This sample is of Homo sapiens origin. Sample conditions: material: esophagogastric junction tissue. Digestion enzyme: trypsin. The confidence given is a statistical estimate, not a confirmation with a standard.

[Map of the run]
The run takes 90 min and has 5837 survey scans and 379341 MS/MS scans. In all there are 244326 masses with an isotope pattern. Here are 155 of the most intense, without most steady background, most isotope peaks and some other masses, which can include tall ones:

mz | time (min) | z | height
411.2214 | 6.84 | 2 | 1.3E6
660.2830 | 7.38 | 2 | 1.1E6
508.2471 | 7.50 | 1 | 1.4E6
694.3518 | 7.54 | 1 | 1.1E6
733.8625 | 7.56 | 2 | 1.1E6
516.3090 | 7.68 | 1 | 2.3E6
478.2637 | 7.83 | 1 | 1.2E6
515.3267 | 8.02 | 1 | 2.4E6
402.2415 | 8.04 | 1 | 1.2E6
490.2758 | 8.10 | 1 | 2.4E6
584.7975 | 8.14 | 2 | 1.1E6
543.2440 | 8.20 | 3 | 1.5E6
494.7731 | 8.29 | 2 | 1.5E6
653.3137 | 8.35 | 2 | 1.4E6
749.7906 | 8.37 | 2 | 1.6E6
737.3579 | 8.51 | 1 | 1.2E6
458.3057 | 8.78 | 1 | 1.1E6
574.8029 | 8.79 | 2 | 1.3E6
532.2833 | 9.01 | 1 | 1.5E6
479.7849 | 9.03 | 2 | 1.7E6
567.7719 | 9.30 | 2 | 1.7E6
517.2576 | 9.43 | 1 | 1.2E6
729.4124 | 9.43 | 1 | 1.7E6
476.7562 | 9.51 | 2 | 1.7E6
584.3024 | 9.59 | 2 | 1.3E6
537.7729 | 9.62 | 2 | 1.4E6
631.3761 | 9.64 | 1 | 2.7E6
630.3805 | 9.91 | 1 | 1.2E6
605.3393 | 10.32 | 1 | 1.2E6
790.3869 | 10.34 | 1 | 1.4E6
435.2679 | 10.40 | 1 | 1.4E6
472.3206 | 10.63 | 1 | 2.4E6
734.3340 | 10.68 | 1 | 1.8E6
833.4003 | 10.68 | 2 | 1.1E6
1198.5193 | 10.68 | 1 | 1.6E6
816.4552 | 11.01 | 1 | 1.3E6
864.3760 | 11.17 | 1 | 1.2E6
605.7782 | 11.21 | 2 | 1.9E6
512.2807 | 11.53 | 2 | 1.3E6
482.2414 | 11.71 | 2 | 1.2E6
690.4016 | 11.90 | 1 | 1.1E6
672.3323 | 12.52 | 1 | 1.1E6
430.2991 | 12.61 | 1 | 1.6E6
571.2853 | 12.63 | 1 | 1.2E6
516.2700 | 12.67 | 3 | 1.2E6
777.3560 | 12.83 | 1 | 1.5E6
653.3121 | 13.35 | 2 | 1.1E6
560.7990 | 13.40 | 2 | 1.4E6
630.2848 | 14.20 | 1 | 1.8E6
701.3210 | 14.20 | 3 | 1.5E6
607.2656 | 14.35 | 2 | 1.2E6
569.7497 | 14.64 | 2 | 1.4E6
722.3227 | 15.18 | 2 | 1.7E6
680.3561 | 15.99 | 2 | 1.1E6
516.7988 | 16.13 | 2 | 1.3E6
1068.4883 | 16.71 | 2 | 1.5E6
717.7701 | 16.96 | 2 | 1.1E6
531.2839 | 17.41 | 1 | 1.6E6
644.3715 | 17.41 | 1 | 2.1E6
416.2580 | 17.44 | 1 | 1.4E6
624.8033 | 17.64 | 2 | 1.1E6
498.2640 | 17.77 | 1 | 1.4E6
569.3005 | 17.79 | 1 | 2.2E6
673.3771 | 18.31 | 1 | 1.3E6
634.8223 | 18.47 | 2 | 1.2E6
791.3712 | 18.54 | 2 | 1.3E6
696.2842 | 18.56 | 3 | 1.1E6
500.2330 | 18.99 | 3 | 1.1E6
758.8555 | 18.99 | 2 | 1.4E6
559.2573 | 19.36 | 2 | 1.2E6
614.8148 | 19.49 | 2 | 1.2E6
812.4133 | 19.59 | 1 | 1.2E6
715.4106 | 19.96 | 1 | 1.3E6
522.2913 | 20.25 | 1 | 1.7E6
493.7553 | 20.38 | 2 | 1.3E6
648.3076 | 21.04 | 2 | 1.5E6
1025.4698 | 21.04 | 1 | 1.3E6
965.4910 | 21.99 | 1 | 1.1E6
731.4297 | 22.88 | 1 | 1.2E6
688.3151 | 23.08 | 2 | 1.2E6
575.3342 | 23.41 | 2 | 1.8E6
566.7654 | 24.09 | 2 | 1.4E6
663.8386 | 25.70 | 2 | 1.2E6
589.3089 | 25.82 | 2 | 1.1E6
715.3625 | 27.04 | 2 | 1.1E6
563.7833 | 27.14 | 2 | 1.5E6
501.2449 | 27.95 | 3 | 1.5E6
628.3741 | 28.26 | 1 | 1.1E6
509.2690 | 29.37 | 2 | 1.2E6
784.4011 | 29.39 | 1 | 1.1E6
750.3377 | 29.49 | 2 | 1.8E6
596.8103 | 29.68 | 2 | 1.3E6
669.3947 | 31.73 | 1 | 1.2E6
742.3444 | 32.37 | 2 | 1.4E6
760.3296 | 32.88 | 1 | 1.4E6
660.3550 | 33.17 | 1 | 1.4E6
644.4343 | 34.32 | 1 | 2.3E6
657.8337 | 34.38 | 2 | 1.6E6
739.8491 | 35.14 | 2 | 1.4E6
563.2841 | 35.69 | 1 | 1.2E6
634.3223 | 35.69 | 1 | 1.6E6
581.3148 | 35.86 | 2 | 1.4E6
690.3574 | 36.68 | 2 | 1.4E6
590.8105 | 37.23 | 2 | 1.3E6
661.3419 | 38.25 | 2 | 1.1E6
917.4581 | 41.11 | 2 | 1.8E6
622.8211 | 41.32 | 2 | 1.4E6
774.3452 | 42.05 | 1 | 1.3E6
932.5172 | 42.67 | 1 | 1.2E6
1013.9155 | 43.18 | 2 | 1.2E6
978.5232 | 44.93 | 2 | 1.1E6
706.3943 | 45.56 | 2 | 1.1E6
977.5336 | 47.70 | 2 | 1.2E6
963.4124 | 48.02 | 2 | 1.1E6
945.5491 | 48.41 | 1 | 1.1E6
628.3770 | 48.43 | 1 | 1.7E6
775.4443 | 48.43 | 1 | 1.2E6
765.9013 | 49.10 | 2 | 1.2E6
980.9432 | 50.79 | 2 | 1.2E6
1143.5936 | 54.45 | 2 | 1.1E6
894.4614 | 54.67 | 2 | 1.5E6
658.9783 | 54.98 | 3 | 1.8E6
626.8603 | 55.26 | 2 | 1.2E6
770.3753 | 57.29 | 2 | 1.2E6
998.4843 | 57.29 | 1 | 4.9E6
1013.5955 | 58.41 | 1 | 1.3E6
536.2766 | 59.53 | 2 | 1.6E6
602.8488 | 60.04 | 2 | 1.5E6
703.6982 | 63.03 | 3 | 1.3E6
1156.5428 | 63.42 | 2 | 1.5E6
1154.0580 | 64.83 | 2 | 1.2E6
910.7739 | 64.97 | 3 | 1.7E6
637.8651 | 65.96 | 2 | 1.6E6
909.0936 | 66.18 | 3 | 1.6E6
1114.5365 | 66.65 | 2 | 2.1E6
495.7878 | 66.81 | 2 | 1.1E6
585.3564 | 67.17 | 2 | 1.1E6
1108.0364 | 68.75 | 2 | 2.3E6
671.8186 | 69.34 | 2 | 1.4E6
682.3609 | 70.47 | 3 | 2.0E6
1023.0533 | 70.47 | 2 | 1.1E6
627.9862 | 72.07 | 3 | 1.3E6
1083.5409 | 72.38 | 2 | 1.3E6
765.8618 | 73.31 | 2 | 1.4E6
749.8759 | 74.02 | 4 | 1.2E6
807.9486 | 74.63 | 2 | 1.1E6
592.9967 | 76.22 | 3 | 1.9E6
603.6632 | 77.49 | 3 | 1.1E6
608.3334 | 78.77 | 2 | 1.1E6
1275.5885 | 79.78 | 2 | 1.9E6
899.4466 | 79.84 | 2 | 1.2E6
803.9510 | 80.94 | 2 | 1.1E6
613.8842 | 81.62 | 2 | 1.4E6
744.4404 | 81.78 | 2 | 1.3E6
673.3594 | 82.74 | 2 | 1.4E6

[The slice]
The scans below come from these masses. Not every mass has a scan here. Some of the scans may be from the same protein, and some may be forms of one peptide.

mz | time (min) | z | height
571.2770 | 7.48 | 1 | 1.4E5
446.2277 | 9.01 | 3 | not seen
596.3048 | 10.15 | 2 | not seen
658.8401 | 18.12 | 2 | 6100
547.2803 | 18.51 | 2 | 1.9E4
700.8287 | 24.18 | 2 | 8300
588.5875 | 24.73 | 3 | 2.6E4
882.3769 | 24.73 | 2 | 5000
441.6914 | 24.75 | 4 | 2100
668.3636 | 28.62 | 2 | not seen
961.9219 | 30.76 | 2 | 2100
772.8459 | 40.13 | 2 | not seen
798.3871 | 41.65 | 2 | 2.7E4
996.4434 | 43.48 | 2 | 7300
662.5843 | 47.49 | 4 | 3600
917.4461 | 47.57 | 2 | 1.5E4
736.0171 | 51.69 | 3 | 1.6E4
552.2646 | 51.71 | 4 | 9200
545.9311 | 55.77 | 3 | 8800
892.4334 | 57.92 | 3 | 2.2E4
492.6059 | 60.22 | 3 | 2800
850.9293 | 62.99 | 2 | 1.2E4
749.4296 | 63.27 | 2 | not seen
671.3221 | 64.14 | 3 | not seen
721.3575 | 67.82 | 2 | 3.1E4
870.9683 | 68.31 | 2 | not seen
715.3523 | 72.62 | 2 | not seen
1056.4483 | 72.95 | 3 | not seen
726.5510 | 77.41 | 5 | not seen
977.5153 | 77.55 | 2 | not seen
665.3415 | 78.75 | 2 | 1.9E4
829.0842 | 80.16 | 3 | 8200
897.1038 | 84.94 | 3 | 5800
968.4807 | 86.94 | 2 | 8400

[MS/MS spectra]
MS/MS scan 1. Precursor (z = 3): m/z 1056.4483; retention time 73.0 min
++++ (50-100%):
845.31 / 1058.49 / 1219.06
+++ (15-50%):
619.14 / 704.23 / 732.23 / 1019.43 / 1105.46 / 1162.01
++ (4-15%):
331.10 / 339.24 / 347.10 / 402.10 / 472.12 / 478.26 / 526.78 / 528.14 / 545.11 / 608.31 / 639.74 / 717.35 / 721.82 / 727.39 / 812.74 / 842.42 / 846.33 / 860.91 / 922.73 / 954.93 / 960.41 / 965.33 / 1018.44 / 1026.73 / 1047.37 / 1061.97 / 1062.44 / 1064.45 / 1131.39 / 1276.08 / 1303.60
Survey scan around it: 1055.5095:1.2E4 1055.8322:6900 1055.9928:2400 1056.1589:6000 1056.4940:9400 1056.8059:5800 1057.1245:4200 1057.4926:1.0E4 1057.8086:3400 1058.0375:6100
Proposed peptide: C(pyrocam)EEC(cam)GLLLSSEGEC(cam)QGC(cam)YPLDGHILC(cam)K (0.70)
From: Thyroid receptor-interacting protein 6 (TRIP6, Q15654), if the peptide is right
Ion assignments: {"845.31": "b7", "1105.46": "y19^2+", "619.14": "b5", "732.23": "b6", "1162.01": "y20^2+", "704.23": "a6", "347.10": "internal-EC(cam)G", "402.10": "b3", "727.39": "y6", "1018.44": "y17^2+", "478.26": "y8^2+", "842.42": "y7", "1303.60": "y23^2+", "1061.97": "y18^2+", "608.31": "y10^2+", "526.78": "y9^2+"}

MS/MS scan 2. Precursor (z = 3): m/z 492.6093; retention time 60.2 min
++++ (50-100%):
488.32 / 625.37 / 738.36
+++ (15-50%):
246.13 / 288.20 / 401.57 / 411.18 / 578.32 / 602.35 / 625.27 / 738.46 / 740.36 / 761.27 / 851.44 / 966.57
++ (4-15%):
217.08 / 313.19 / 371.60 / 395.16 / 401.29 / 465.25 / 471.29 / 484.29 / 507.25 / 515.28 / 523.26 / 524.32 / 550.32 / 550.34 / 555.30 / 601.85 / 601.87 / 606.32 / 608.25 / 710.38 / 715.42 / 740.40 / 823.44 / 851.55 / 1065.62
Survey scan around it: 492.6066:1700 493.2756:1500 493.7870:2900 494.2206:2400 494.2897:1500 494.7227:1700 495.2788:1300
Proposed peptide: C(cam)LHVDLLHSILR (0.99)
From: Multidrug resistance-associated protein 1 (ABCC1, P33527)
Ion assignments: {"488.32": "y4", "625.37": "y5", "738.36": "b6", "966.57": "y8", "625.27": "b5", "411.18": "b3", "246.13": "a2", "851.44": "b7", "401.57": "y10^3+", "738.46": "y6", "288.20": "y2", "601.85": "y10^2+", "313.19": "y5^2+", "823.44": "a7", "401.29": "y3", "465.25": "internal-LHVD", "851.55": "y7", "524.32": "y9-H2O^2+", "471.29": "y4-NH3", "1065.62": "y9"}

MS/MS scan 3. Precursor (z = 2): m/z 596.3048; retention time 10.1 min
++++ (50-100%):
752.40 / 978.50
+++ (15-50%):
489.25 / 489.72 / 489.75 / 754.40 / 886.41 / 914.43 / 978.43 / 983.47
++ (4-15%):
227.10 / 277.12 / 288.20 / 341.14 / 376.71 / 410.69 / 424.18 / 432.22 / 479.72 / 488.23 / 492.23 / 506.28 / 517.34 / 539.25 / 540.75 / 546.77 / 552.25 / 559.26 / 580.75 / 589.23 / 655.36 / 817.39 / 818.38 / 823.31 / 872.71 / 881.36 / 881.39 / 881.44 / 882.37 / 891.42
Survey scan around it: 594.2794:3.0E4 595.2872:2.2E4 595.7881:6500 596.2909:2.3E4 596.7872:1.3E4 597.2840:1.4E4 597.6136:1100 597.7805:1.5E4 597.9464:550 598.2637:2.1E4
Proposed peptide: VNPEPTHEIR (0.99)
From: Refilin-A (RFLNA, Q6ZTI6)
Ion assignments: {"752.40": "y6", "978.50": "y8", "489.75": "y8^2+", "886.41": "b8-H2O", "546.77": "y9^2+", "376.71": "y6^2+", "881.44": "y7", "432.22": "y7-H2O^2+", "341.14": "internal-NPE", "655.36": "y5", "227.10": "internal-PE"}

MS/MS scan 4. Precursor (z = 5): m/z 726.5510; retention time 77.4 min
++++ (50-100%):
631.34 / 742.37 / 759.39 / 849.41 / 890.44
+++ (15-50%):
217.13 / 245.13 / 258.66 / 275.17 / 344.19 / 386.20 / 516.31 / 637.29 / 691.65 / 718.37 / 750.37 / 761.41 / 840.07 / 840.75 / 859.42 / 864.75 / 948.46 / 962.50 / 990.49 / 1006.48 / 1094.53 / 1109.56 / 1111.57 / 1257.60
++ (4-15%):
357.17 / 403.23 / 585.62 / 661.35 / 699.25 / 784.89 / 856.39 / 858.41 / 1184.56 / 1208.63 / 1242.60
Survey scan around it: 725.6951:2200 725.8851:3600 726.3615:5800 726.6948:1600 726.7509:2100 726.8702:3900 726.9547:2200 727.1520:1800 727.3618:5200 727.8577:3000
Proposed peptide: VQGSC(cam)EGAHPHLLLSFPYGHLSFGFMQDLQQK (0.90)
From: Macrosialin (CD68, P34810)
Ion assignments: {"759.39": "y6", "631.34": "y5", "742.37": "y6-NH3", "890.44": "y7", "637.29": "b12^2+", "948.46": "y16^2+", "245.13": "internal-FP", "217.13": "internal-FP-CO", "864.75": "b24^3+", "275.17": "y2", "386.20": "y3-NH3", "750.37": "b14^2+", "516.31": "y4", "258.66": "y4^2+", "1094.53": "y9", "858.41": "b16-H2O^2+", "784.89": "b15-H2O^2+", "403.23": "y3"}

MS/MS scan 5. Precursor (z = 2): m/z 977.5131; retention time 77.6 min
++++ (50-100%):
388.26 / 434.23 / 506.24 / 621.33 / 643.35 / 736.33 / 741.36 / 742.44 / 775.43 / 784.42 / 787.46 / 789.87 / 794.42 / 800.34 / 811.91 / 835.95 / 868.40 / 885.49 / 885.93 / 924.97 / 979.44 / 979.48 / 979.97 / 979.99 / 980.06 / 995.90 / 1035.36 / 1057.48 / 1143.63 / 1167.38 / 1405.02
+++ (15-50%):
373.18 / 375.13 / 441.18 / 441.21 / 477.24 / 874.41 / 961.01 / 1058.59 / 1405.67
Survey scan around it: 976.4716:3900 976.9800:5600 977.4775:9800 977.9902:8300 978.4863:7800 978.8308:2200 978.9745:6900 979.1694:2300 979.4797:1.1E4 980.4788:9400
Proposed peptide: GQLYLLVTDQGFLTEEK (0.60)
From: Ubiquitin carboxyl-terminal hydrolase MINDY-2 (MINDY2, Q8NBR6), if the peptide is right
Ion assignments: {"506.24": "y4", "787.46": "b7"}

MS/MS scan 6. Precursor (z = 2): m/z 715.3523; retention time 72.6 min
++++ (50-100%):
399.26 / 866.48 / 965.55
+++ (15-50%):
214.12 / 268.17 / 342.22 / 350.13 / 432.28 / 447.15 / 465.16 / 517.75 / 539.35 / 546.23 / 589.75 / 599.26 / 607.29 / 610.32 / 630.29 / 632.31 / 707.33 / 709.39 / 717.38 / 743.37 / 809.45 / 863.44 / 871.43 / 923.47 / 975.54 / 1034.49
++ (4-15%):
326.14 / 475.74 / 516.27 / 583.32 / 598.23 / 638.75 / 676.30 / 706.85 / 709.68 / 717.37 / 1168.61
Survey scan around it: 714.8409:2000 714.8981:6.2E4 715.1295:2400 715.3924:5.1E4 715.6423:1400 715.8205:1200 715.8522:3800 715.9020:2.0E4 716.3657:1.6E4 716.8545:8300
Proposed peptide: FDSDVGMFVALTK (0.90)
From: HLA class II histocompatibility antigen, DO beta chain (HLA-DOB, P13765)
Ion assignments: {"866.48": "y8", "965.55": "y9", "809.45": "y7", "465.16": "b4", "350.13": "b3", "447.15": "b4-H2O", "432.28": "y4", "706.85": "precursor-NH3^2+"}

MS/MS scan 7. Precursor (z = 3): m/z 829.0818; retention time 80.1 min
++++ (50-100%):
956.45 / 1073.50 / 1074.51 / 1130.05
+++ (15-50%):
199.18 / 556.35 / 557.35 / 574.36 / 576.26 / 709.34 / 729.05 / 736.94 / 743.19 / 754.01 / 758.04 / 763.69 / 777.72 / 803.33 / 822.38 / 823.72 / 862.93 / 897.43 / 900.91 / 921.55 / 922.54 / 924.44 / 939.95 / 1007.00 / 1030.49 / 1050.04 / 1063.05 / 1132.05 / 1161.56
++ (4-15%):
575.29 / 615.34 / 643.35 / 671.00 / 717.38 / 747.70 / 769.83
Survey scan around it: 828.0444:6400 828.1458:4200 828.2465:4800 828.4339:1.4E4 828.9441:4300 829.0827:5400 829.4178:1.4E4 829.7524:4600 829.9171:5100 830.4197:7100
Proposed peptide: LLLSFPYGHLSFGFM(ox)QDLQQK (0.30)
From: Macrosialin (CD68, P34810), if the peptide is right
Ion assignments: {"956.45": "y16^2+", "1130.05": "y19^2+", "1073.50": "y18^2+", "199.18": "a2", "574.36": "b5", "1161.56": "b20-NH3^2+", "556.35": "b5-H2O"}

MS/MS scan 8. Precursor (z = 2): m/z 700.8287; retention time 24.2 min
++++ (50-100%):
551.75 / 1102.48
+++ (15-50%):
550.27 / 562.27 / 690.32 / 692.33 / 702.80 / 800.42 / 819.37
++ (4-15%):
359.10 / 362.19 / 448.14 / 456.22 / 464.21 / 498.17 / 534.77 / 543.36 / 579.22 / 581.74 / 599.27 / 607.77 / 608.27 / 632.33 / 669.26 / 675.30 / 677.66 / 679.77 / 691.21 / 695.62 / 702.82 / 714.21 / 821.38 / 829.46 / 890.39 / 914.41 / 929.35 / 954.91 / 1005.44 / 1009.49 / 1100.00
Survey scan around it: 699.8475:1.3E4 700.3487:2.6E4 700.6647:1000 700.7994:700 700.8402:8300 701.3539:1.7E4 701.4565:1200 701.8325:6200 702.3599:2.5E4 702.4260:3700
Proposed peptide: LGQPDAEQWNSR (0.90)
From: HLA class II histocompatibility antigen, DO beta chain (HLA-DOB, P13765)
Ion assignments: {"551.75": "y9^2+", "1102.48": "y9", "819.37": "y6", "690.32": "y5", "562.27": "y4", "1005.44": "y8", "821.38": "b8-H2O"}

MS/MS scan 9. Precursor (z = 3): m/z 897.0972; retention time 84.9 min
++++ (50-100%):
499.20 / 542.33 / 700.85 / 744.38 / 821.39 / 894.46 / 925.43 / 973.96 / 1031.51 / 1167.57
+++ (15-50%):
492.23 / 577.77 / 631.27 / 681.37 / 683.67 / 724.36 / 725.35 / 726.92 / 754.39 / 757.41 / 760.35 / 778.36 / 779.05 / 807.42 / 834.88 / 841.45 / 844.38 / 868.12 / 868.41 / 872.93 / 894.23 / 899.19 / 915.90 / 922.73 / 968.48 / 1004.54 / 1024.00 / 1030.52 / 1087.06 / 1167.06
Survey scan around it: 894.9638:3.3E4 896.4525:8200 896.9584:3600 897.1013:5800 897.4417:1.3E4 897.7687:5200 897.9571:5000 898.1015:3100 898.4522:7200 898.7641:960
Proposed peptide: EVQC(cam)LIC(cam)C(cam)LLHQMYIADPNIAK (0.90)
From: Integrator complex subunit 2 (INTS2, Q9H0H0)
Ion assignments: {"499.20": "b4-H2O", "700.85": "y12^2+", "542.33": "y5", "973.96": "y16^2+", "915.90": "b14-H2O^2+", "1030.52": "y17^2+", "1004.54": "y9", "757.41": "y13^2+", "1087.06": "y18^2+", "834.88": "b13-NH3^2+", "1167.06": "y19^2+"}

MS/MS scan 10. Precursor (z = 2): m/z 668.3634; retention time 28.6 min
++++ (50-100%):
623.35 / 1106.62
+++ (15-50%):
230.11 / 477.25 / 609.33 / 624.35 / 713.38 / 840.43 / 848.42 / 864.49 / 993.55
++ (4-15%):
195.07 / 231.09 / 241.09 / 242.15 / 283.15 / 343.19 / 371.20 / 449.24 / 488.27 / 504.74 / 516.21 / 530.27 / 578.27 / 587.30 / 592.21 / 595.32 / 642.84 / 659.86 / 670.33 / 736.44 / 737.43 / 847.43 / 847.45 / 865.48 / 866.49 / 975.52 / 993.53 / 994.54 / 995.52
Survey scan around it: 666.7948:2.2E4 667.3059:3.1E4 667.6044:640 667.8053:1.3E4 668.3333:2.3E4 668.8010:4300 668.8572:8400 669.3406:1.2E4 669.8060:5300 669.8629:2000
Proposed peptide: TQLEQLPEHIK (0.99)
From: Small ribosomal subunit protein uS10m (MRPS10, P82664)
Ion assignments: {"623.35": "y5", "1106.62": "y9", "864.49": "y7", "609.33": "y10-NH3^2+", "230.11": "b2", "713.38": "b6", "847.45": "y7-NH3", "736.44": "y6", "975.52": "y8-H2O", "659.86": "precursor-NH3^2+", "595.32": "b10^2+", "488.27": "y8-H2O^2+", "993.53": "y8", "530.27": "b9-NH3^2+"}

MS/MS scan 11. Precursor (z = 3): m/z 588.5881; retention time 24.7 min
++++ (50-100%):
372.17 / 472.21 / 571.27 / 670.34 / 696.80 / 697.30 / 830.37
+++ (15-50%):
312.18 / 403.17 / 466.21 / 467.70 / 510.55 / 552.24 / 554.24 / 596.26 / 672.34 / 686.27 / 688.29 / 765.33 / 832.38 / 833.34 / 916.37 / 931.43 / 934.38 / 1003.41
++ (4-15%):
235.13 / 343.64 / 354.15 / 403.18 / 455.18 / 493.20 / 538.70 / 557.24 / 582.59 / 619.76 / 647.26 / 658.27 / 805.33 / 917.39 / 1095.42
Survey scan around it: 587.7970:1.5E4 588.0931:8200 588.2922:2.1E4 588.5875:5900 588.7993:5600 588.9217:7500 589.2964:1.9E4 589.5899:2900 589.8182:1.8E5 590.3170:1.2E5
Proposed peptide: AYHPGC(cam)FTC(cam)VVC(cam)HR (0.99)
From: Thyroid receptor-interacting protein 6 (TRIP6, Q15654)
Ion assignments: {"571.27": "y4", "472.21": "y3", "670.34": "y5", "372.17": "b3", "830.37": "y6", "697.30": "y11^2+ M+1", "696.80": "y11^2+", "686.27": "b6", "931.43": "y7", "467.70": "b8^2+", "765.33": "y12^2+", "934.38": "b8", "916.37": "b8-H2O", "833.34": "b7", "312.18": "y2", "554.24": "y4-NH3", "510.55": "y12^3+", "466.21": "y7^2+", "688.29": "y11-NH3^2+", "354.15": "b3-H2O", "538.70": "b9-H2O^2+", "619.76": "y9^2+", "455.18": "y3-NH3", "658.27": "a6", "343.64": "b6^2+", "582.59": "precursor-H2O^3+"}

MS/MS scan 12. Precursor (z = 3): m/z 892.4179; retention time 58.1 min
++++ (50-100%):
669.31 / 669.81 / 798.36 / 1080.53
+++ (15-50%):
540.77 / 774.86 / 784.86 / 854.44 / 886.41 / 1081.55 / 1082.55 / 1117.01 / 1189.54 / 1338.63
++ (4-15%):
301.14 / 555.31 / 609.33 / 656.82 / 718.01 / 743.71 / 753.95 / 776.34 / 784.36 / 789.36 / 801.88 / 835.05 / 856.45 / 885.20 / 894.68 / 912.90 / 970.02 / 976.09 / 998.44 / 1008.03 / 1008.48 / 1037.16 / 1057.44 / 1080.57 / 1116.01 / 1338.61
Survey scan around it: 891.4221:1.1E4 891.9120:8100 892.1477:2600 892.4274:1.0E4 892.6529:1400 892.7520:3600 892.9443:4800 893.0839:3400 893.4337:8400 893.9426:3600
Proposed peptide: SPLFSETIHDPNPC(cam)PESSASFLSR (0.90)
From: Multidrug resistance-associated protein 1 (ABCC1, P33527)
Ion assignments: {"669.81": "b12^2+", "1080.53": "y10", "669.31": "y12^2+", "798.36": "b14^2+", "540.77": "y10^2+", "886.41": "precursor-H2O^3+", "1189.54": "y21^2+", "774.86": "y14^2+", "854.44": "y8", "1338.63": "b12", "998.44": "b18^2+", "789.36": "b14-H2O^2+", "609.33": "y5", "1116.01": "y20^2+"}

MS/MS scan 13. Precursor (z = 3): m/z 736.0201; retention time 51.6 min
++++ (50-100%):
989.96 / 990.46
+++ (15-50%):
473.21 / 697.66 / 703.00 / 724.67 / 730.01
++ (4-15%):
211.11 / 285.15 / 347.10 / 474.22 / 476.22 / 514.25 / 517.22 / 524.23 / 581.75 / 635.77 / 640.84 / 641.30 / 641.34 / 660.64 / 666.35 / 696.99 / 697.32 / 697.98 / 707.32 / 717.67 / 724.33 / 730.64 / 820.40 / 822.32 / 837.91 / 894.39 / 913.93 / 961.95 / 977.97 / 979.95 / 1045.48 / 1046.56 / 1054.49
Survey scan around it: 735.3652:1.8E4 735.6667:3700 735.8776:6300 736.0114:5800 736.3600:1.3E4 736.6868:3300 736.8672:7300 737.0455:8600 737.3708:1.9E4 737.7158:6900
Proposed peptide: VQGSC(cam)EGAHPHLLLSFPYGH (0.90)
From: Macrosialin (CD68, P34810)
Ion assignments: {"990.46": "y18^2+ M+1", "989.96": "y18^2+", "703.00": "y19^3+", "730.01": "precursor-H2O^3+", "473.21": "y4", "707.32": "y6", "820.40": "y7", "285.15": "b3", "1046.56": "y9", "211.11": "b2-NH3", "640.84": "y11^2+", "837.91": "y15^2+", "1045.48": "y19-NH3^2+"}

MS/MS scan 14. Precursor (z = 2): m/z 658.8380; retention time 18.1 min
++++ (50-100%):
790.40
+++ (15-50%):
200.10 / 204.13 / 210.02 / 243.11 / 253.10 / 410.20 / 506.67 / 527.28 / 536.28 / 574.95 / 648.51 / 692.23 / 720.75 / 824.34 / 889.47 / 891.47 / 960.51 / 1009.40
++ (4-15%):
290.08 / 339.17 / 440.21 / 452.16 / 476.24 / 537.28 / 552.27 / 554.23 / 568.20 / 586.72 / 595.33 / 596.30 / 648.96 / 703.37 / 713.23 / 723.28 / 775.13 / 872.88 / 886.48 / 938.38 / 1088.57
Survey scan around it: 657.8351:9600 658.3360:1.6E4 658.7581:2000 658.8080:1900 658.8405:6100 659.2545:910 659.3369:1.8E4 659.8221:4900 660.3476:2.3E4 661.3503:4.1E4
Proposed peptide: EVQAVSNLSGQGK (0.99)
From: Protein BANP (BANP, Q8N9N5)
Ion assignments: {"790.40": "y8", "527.28": "b5", "960.51": "y10", "410.20": "b4-H2O", "204.13": "y2", "889.47": "y9", "1088.57": "y11", "703.37": "y7", "476.24": "y5", "596.30": "b6-H2O", "339.17": "b3-H2O"}

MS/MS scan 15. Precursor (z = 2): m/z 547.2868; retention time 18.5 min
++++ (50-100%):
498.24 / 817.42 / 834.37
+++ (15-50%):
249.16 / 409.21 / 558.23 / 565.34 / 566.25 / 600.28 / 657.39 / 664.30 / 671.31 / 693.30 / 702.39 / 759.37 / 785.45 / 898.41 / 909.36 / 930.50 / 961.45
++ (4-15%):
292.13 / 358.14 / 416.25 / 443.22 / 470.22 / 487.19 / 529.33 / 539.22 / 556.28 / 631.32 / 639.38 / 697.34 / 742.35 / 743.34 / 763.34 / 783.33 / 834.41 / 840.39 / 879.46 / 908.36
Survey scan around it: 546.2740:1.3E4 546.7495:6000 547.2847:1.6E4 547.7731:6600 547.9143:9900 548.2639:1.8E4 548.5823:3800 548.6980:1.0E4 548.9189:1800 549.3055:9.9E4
Proposed peptide: YIDHYAAIK (0.99)
From: F-box only protein 3 (FBXO3, Q9UK99)
Ion assignments: {"817.42": "y7", "834.37": "b7", "702.39": "y6", "565.34": "y5", "249.16": "a2", "409.21": "y7^2+", "930.50": "y8", "487.19": "internal-DHYA", "763.34": "b6"}

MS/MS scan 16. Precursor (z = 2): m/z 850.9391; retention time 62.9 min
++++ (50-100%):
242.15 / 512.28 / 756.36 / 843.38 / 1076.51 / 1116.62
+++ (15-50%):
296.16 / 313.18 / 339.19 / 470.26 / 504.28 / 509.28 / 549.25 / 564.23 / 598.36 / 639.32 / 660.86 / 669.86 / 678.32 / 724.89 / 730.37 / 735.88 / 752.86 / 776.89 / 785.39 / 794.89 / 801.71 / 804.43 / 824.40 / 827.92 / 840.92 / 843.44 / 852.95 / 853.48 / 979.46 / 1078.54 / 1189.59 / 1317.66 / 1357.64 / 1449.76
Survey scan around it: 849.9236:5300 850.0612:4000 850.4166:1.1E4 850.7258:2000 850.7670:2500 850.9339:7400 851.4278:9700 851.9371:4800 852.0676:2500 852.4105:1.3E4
Proposed peptide: LQAAQLPHTGVFGQSF (0.99)
From: Macrosialin (CD68, P34810)
Ion assignments: {"1076.51": "y10", "242.15": "b2", "512.28": "b5", "1116.62": "b11", "313.18": "b3", "724.89": "b14^2+", "979.46": "y9", "296.16": "b3-NH3", "639.32": "internal-PHTGVF", "660.86": "b13^2+", "1189.59": "y11", "1317.66": "y12", "824.40": "y8-H2O", "730.37": "y14^2+", "509.28": "b10^2+", "785.39": "y15-H2O^2+"}

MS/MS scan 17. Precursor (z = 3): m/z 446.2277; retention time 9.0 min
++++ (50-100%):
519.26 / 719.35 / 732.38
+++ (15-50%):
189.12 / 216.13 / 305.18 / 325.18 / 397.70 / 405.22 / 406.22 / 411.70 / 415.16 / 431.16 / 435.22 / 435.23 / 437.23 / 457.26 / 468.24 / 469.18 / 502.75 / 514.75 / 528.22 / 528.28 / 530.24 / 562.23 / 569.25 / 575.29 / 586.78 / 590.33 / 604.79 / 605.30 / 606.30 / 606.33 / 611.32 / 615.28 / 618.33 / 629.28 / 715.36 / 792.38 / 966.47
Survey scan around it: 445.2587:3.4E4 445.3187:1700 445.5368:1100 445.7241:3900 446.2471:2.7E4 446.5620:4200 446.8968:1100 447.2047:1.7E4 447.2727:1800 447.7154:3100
Proposed peptide: HGPINVNHYASK (0.99)
From: Ninjurin-1 (NINJ1, Q92982)
Ion assignments: {"719.35": "y6", "732.38": "b7", "519.26": "b5", "468.24": "y4", "618.33": "b6", "325.18": "internal-PIN", "605.30": "y5", "435.22": "b8^2+", "405.22": "b4", "305.18": "y3", "216.13": "y2-H2O", "586.78": "b11-H2O^2+", "514.75": "y9-NH3^2+"}

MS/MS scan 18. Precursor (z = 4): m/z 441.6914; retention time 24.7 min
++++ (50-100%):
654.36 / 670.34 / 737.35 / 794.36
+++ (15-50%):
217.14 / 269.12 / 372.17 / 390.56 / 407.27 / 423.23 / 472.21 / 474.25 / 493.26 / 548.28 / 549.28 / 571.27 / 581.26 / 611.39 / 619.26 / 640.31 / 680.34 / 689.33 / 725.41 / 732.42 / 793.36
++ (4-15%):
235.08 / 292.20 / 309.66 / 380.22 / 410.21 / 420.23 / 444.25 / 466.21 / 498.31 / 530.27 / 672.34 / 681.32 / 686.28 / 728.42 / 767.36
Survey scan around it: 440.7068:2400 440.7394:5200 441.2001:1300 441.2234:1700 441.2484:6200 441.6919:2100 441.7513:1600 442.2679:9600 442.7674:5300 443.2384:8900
The same neutral mass as scan 11, in a different charge state and at about the same time. Shared peaks include scan 11's b3, b6, y3, y4, y5 and y7^2+.
Proposed peptide: AYHPGC(cam)FTC(cam)VVC(cam)HR (0.90)
From: Thyroid receptor-interacting protein 6 (TRIP6, Q15654)
Ion assignments: {"670.34": "y5", "571.27": "y4", "472.21": "y3", "372.17": "b3", "686.28": "b6", "466.21": "y7^2+"}

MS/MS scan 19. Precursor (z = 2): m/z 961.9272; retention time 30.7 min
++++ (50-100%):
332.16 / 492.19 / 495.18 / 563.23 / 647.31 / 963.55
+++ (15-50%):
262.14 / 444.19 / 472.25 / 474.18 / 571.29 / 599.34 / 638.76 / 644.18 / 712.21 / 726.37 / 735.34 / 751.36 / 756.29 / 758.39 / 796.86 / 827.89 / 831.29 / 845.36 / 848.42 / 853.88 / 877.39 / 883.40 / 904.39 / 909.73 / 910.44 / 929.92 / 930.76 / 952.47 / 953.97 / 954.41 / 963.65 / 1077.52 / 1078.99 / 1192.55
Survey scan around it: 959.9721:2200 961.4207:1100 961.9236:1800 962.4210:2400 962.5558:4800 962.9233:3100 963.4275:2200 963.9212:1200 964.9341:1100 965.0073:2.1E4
Proposed peptide: M(ox)ALC(cam)APADQSQSWAQDK (0.90)
From: Integrator complex subunit 2 (INTS2, Q9H0H0)
Ion assignments: {"563.23": "b5", "332.16": "b3", "647.31": "y5", "492.19": "b4", "929.92": "precursor-CH4SO^2+", "262.14": "y2", "845.36": "y7-NH3", "474.18": "b4-H2O"}

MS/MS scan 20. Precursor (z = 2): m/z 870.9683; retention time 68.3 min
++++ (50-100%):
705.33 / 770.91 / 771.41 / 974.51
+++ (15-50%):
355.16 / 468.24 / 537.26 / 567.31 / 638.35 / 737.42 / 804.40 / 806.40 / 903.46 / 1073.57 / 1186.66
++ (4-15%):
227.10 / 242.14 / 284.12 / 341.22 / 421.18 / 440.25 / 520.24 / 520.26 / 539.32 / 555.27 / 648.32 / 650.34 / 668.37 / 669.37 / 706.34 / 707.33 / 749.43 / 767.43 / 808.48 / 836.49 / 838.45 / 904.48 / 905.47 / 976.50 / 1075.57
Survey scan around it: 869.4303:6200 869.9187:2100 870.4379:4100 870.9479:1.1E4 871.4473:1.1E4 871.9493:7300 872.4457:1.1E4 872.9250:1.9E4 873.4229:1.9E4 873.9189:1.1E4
Proposed peptide: SIPEGALVAVVGQVGC(cam)GK (0.99)
From: Multidrug resistance-associated protein 1 (ABCC1, P33527)
Ion assignments: {"771.41": "y16^2+ M+1", "974.51": "y10", "770.91": "y16^2+", "705.33": "y7", "804.40": "y8", "1073.57": "y11", "468.24": "internal-PEGAL", "903.46": "y9", "355.16": "internal-PEGA", "567.31": "internal-PEGALV", "537.26": "b6-H2O", "1186.66": "y12", "650.34": "b7-H2O", "749.43": "b8-H2O", "520.26": "y5", "648.32": "y6", "838.45": "b9", "668.37": "b7", "767.43": "b8", "341.22": "internal-GALV", "555.27": "b6"}

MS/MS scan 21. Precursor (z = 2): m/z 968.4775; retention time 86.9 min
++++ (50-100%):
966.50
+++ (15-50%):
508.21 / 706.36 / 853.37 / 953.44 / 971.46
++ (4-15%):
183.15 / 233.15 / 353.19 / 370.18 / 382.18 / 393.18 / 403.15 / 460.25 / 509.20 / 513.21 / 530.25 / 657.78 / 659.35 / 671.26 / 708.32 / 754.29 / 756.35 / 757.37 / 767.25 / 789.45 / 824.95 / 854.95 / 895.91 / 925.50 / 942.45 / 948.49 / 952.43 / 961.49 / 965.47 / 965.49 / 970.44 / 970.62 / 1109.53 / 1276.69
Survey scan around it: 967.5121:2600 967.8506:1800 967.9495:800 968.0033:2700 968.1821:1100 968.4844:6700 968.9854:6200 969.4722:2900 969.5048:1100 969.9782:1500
Proposed peptide: YAFFMPTLPSLVSFC(cam)R (0.60)
From: Integrator complex subunit 2 (INTS2, Q9H0H0), if the peptide is right
Ion assignments: {"953.44": "b8-H2O", "971.46": "b8", "965.49": "y8", "1276.69": "y11", "382.18": "b3"}

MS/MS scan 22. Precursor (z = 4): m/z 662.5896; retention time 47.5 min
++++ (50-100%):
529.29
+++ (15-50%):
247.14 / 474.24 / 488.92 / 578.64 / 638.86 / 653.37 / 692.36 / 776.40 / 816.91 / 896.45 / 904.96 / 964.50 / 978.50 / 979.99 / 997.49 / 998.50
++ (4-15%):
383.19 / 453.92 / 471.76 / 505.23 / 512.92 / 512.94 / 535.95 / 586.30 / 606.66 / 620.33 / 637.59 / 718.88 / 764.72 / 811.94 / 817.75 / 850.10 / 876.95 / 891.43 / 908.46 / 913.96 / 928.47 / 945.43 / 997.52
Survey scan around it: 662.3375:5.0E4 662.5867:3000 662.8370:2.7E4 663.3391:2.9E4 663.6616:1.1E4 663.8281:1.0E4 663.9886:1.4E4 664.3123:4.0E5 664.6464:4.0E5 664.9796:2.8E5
Proposed peptide: TPLLHQHNLLHC(cam)SVTGFYPGDIK (0.90)
From: HLA class II histocompatibility antigen, DO beta chain (HLA-DOB, P13765)
Ion assignments: {"529.29": "y5", "488.92": "b12^3+", "904.96": "b16^2+", "978.50": "b17^2+", "896.45": "y8", "692.36": "y6", "776.40": "b13^2+", "997.49": "y9", "816.91": "b14-H2O^2+", "383.19": "internal-PGDI"}

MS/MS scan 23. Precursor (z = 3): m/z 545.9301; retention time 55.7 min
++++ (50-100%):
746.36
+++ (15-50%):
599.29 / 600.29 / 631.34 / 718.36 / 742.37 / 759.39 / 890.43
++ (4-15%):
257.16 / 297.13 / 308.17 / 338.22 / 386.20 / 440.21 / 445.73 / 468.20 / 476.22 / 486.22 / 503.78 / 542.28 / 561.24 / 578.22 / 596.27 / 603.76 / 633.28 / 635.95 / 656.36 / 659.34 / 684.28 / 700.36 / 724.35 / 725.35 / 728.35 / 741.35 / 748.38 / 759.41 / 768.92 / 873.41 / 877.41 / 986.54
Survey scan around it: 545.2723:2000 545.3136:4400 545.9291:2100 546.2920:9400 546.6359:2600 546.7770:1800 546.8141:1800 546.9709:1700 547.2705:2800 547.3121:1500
Compared with scan 4, this peptide measures about 1992.95 Da lighter. Recurring here: that scan's y5, y6 and y7.
Proposed peptide: GHLSFGFMQDLQQK (0.90)
From: Macrosialin (CD68, P34810)
Ion assignments: {"746.36": "b7", "631.34": "y5", "759.39": "y6", "599.29": "b6", "718.36": "a7", "742.37": "y6-NH3", "890.43": "y7", "728.35": "b7-H2O", "445.73": "y7^2+", "877.41": "b8", "873.41": "y7-NH3", "308.17": "b3", "386.20": "y3-NH3"}

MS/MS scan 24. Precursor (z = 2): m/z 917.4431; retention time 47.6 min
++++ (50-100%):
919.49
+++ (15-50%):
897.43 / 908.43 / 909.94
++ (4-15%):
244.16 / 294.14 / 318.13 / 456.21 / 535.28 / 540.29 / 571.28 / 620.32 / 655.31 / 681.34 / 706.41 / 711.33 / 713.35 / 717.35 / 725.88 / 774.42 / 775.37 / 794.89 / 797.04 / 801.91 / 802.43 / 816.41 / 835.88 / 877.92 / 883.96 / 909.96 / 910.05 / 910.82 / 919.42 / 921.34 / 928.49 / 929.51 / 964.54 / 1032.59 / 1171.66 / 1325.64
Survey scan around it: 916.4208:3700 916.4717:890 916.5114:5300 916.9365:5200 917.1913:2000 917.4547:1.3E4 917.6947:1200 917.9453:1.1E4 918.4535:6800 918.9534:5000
Proposed peptide: EPIWETLSEEKEESK (0.60)
From: Small ribosomal subunit protein uS10m (MRPS10, P82664), if the peptide is right
Ion assignments: {"908.43": "precursor-H2O^2+", "835.88": "b14-NH3^2+", "655.31": "b5", "1325.64": "b11-NH3", "620.32": "y5"}

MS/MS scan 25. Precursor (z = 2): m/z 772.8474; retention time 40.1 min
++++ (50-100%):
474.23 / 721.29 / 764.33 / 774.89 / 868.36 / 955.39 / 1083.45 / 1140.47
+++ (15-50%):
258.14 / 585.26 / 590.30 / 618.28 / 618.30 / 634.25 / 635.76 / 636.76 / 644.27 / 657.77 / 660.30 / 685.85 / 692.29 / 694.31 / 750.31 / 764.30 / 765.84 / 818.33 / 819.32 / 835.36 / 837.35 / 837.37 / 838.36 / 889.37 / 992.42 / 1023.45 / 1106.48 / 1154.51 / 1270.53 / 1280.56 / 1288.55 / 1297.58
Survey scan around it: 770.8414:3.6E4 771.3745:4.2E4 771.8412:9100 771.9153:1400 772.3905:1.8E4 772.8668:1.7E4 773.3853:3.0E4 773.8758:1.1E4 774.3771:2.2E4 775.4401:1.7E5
Proposed peptide: TGVFGQSFSC(cam)PSDR (0.99)
From: Macrosialin (CD68, P34810)
Ion assignments: {"955.39": "y8", "474.23": "y4", "868.36": "y7", "1140.47": "y10", "721.29": "y6", "1083.45": "y9", "764.33": "precursor-NH3^2+", "644.27": "y11^2+", "634.25": "y5", "635.76": "y11-NH3^2+", "590.30": "b6", "1270.53": "y11-NH3", "258.14": "b3", "660.30": "b7-NH3"}

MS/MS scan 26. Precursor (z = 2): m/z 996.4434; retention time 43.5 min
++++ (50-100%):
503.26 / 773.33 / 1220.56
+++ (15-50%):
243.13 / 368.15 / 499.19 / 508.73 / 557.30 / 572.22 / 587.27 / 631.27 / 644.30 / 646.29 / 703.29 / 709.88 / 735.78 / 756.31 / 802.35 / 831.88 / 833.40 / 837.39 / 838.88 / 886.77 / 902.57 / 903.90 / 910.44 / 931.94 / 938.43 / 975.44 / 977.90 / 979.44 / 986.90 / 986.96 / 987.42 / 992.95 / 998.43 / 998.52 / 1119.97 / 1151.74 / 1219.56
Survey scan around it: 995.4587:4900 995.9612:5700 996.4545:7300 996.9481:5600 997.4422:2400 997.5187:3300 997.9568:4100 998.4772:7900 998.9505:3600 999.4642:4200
Proposed peptide: unidentified

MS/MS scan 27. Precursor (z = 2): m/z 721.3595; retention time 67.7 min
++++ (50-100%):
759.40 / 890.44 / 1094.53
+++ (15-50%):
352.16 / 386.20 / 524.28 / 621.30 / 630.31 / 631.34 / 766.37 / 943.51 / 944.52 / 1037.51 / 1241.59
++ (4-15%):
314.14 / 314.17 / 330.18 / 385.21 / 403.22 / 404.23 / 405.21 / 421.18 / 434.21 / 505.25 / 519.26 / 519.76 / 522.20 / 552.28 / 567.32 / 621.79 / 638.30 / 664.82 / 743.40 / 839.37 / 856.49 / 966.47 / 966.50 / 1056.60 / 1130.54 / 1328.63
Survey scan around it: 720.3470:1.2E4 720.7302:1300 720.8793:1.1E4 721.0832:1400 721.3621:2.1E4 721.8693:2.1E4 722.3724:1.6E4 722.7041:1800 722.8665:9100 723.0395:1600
Relative to scan 23, this peptide measures about 194.06 Da lighter. Shared peaks include that scan's y5, y6 and y7. Shifted by that mass: scan 23's b7 to 552.28 (b5 here).
Proposed peptide: LSFGFMQDLQQK (0.99)
From: Macrosialin (CD68, P34810)
Ion assignments: {"890.44": "y7", "1094.53": "y9", "759.40": "y6", "631.34": "y5", "1037.51": "y8", "621.30": "y10^2+", "1241.59": "y10", "352.16": "internal-FGF", "386.20": "y3-NH3", "1328.63": "y11", "405.21": "b4", "552.28": "b5", "519.76": "y8^2+ M+1", "664.82": "y11^2+", "522.20": "internal-FMQD", "330.18": "b3-H2O", "519.26": "y8^2+"}

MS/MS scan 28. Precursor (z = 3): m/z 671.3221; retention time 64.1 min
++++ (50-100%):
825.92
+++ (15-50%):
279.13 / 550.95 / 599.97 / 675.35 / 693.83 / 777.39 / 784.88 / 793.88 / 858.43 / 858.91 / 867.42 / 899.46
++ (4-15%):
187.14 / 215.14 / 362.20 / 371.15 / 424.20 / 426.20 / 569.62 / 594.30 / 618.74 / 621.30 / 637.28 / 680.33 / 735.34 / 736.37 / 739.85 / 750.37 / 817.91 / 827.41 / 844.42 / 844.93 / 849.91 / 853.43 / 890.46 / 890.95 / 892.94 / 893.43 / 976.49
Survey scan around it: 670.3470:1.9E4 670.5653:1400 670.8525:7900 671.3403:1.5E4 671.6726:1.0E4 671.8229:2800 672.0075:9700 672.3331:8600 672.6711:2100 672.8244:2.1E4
Proposed peptide: VQGSC(cam)EGAHPHLLLSFPY (0.85)
From: Macrosialin (CD68, P34810)
Ion assignments: {"279.13": "y2", "784.88": "b15-H2O^2+", "858.91": "b16-NH3^2+", "693.83": "b13^2+", "867.42": "b16^2+", "793.88": "b15^2+", "858.43": "b16-H2O^2+", "426.20": "y3", "637.28": "b12^2+", "750.37": "b14^2+"}

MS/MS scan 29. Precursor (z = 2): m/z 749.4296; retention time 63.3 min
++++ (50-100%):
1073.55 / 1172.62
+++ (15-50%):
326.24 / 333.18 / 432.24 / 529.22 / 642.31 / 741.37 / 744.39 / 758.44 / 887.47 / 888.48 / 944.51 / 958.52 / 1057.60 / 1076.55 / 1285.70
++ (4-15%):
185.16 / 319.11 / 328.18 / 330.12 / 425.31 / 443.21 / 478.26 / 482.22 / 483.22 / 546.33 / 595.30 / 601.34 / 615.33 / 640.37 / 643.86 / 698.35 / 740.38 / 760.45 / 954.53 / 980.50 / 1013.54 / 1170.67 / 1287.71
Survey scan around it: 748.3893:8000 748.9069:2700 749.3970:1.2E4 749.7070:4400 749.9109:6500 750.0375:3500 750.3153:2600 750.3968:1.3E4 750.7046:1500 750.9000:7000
Proposed peptide: VIIVDAENVLVADK (0.99)
From: Divergent protein kinase domain 2A (DIPK2A, Q8NDZ4)
Ion assignments: {"1073.55": "y10", "1172.62": "y11", "1285.70": "y12", "958.52": "y9", "326.24": "b3", "888.48": "y8 M+1", "887.47": "y8", "758.44": "y7", "432.24": "y4", "333.18": "y3", "185.16": "a2", "425.31": "b4", "328.18": "internal-IVD"}

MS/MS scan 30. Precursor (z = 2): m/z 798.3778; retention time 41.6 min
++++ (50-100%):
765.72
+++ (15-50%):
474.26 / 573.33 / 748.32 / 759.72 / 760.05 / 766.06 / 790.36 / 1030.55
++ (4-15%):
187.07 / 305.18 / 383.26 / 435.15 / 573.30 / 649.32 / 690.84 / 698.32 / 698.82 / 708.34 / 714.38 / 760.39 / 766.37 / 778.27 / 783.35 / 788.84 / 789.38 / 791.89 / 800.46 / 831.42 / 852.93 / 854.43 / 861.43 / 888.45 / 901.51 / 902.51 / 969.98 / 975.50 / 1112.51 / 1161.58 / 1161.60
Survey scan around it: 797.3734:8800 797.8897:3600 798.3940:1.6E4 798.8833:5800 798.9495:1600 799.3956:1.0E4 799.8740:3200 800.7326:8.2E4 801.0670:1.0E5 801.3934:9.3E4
Proposed peptide: MSSEMETNIVAVER (0.90)
From: Multidrug resistance-associated protein 1 (ABCC1, P33527)
Ion assignments: {"573.33": "y5", "474.26": "y4", "1030.55": "y9", "435.15": "b4", "902.51": "y8 M+1", "901.51": "y8", "800.46": "y7", "789.38": "precursor-H2O^2+", "1161.60": "y10", "778.27": "b7-H2O"}

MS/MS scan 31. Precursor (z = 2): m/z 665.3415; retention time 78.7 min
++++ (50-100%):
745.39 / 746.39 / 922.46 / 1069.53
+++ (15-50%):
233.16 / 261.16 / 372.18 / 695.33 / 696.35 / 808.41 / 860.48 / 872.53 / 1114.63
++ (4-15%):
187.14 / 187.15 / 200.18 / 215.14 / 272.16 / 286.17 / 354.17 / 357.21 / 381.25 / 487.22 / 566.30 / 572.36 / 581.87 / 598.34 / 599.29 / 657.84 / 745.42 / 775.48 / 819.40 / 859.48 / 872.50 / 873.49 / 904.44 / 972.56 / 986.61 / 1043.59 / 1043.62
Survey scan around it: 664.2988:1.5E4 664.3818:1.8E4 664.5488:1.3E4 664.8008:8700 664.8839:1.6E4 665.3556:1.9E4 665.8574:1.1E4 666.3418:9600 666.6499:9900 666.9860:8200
Proposed peptide: FIFNLEEYVR (0.95)
From: HLA class II histocompatibility antigen, DO beta chain (HLA-DOB, P13765)
Ion assignments: {"922.46": "y7", "1069.53": "y8", "746.39": "b6-H2O", "808.41": "y6", "695.33": "y5", "233.16": "a2", "261.16": "b2", "372.18": "internal-LEE", "566.30": "y4", "904.44": "y7-H2O"}

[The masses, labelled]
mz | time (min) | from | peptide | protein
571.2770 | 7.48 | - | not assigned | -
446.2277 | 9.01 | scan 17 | HGPINVNHYASK | NINJ1
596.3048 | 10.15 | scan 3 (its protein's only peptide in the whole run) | VNPEPTHEIR | RFLNA (rests on one peptide)
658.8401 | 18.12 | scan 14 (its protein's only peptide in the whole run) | EVQAVSNLSGQGK | BANP (rests on one peptide)
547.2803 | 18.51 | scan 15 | YIDHYAAIK | FBXO3
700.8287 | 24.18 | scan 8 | LGQPDAEQWNSR | HLA-DOB
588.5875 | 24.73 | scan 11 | AYHPGC(cam)FTC(cam)VVC(cam)HR | TRIP6
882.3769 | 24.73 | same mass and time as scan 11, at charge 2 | AYHPGC(cam)FTC(cam)VVC(cam)HR | TRIP6
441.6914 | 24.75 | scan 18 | AYHPGC(cam)FTC(cam)VVC(cam)HR | TRIP6
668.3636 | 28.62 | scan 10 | TQLEQLPEHIK | MRPS10
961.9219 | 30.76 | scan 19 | M(ox)ALC(cam)APADQSQSWAQDK | INTS2
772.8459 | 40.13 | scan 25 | TGVFGQSFSC(cam)PSDR | CD68
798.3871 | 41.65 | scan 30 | MSSEMETNIVAVER | ABCC1
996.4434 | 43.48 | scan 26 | not assigned | -
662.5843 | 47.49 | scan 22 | TPLLHQHNLLHC(cam)SVTGFYPGDIK | HLA-DOB
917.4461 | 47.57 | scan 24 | EPIWETLSEEKEESK (uncertain) | MRPS10, if the peptide is right
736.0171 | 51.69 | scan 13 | VQGSC(cam)EGAHPHLLLSFPYGH | CD68
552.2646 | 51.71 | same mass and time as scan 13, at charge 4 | VQGSC(cam)EGAHPHLLLSFPYGH | CD68
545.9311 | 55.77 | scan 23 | GHLSFGFMQDLQQK | CD68
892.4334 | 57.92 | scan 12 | SPLFSETIHDPNPC(cam)PESSASFLSR | ABCC1
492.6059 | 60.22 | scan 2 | C(cam)LHVDLLHSILR | ABCC1
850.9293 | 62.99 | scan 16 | LQAAQLPHTGVFGQSF | CD68
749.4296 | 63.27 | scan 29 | VIIVDAENVLVADK | DIPK2A
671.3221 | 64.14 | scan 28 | VQGSC(cam)EGAHPHLLLSFPY | CD68
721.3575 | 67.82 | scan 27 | LSFGFMQDLQQK | CD68
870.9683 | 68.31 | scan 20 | SIPEGALVAVVGQVGC(cam)GK | ABCC1
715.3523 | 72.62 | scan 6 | FDSDVGMFVALTK | HLA-DOB
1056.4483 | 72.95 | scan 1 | C(pyrocam)EEC(cam)GLLLSSEGEC(cam)QGC(cam)YPLDGHILC(cam)K (uncertain) | TRIP6, if the peptide is right
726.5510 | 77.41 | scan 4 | VQGSC(cam)EGAHPHLLLSFPYGHLSFGFMQDLQQK | CD68
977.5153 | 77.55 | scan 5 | GQLYLLVTDQGFLTEEK (uncertain) | MINDY2, if the peptide is right
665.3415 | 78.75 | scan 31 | FIFNLEEYVR | HLA-DOB
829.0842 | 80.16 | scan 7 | LLLSFPYGHLSFGFM(ox)QDLQQK (only a guess) | CD68, if the peptide is right
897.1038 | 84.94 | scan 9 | EVQC(cam)LIC(cam)C(cam)LLHQMYIADPNIAK | INTS2
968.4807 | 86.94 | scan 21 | YAFFMPTLPSLVSFC(cam)R (uncertain) | INTS2, if the peptide is right

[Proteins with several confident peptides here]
- Scans 2, 12, 20 and 30: 4 peptides of Multidrug resistance-associated protein 1 (ABCC1, P33527). These scans cover residues 195-218, 667-684, 1047-1058 and 1250-1263 of its 1531 residues.
- Scans 4, 13, 16, 23, 25, 27 and 28: 7 peptides of Macrosialin (CD68, P34810). These scans cover residues 203-234 and 297-318 of its 354 residues. Scan 7 may belong here too.
- Scans 6, 8, 22 and 31: 4 peptides of HLA class II histocompatibility antigen, DO beta chain (HLA-DOB, P13765). These scans cover residues 56-90 and 132-154 of its 273 residues.
- Scans 9 and 19: 2 peptides of Integrator complex subunit 2 (INTS2, Q9H0H0). These scans cover residues 52-68 and 992-1013 of its 1204 residues. Scan 21 may belong here too.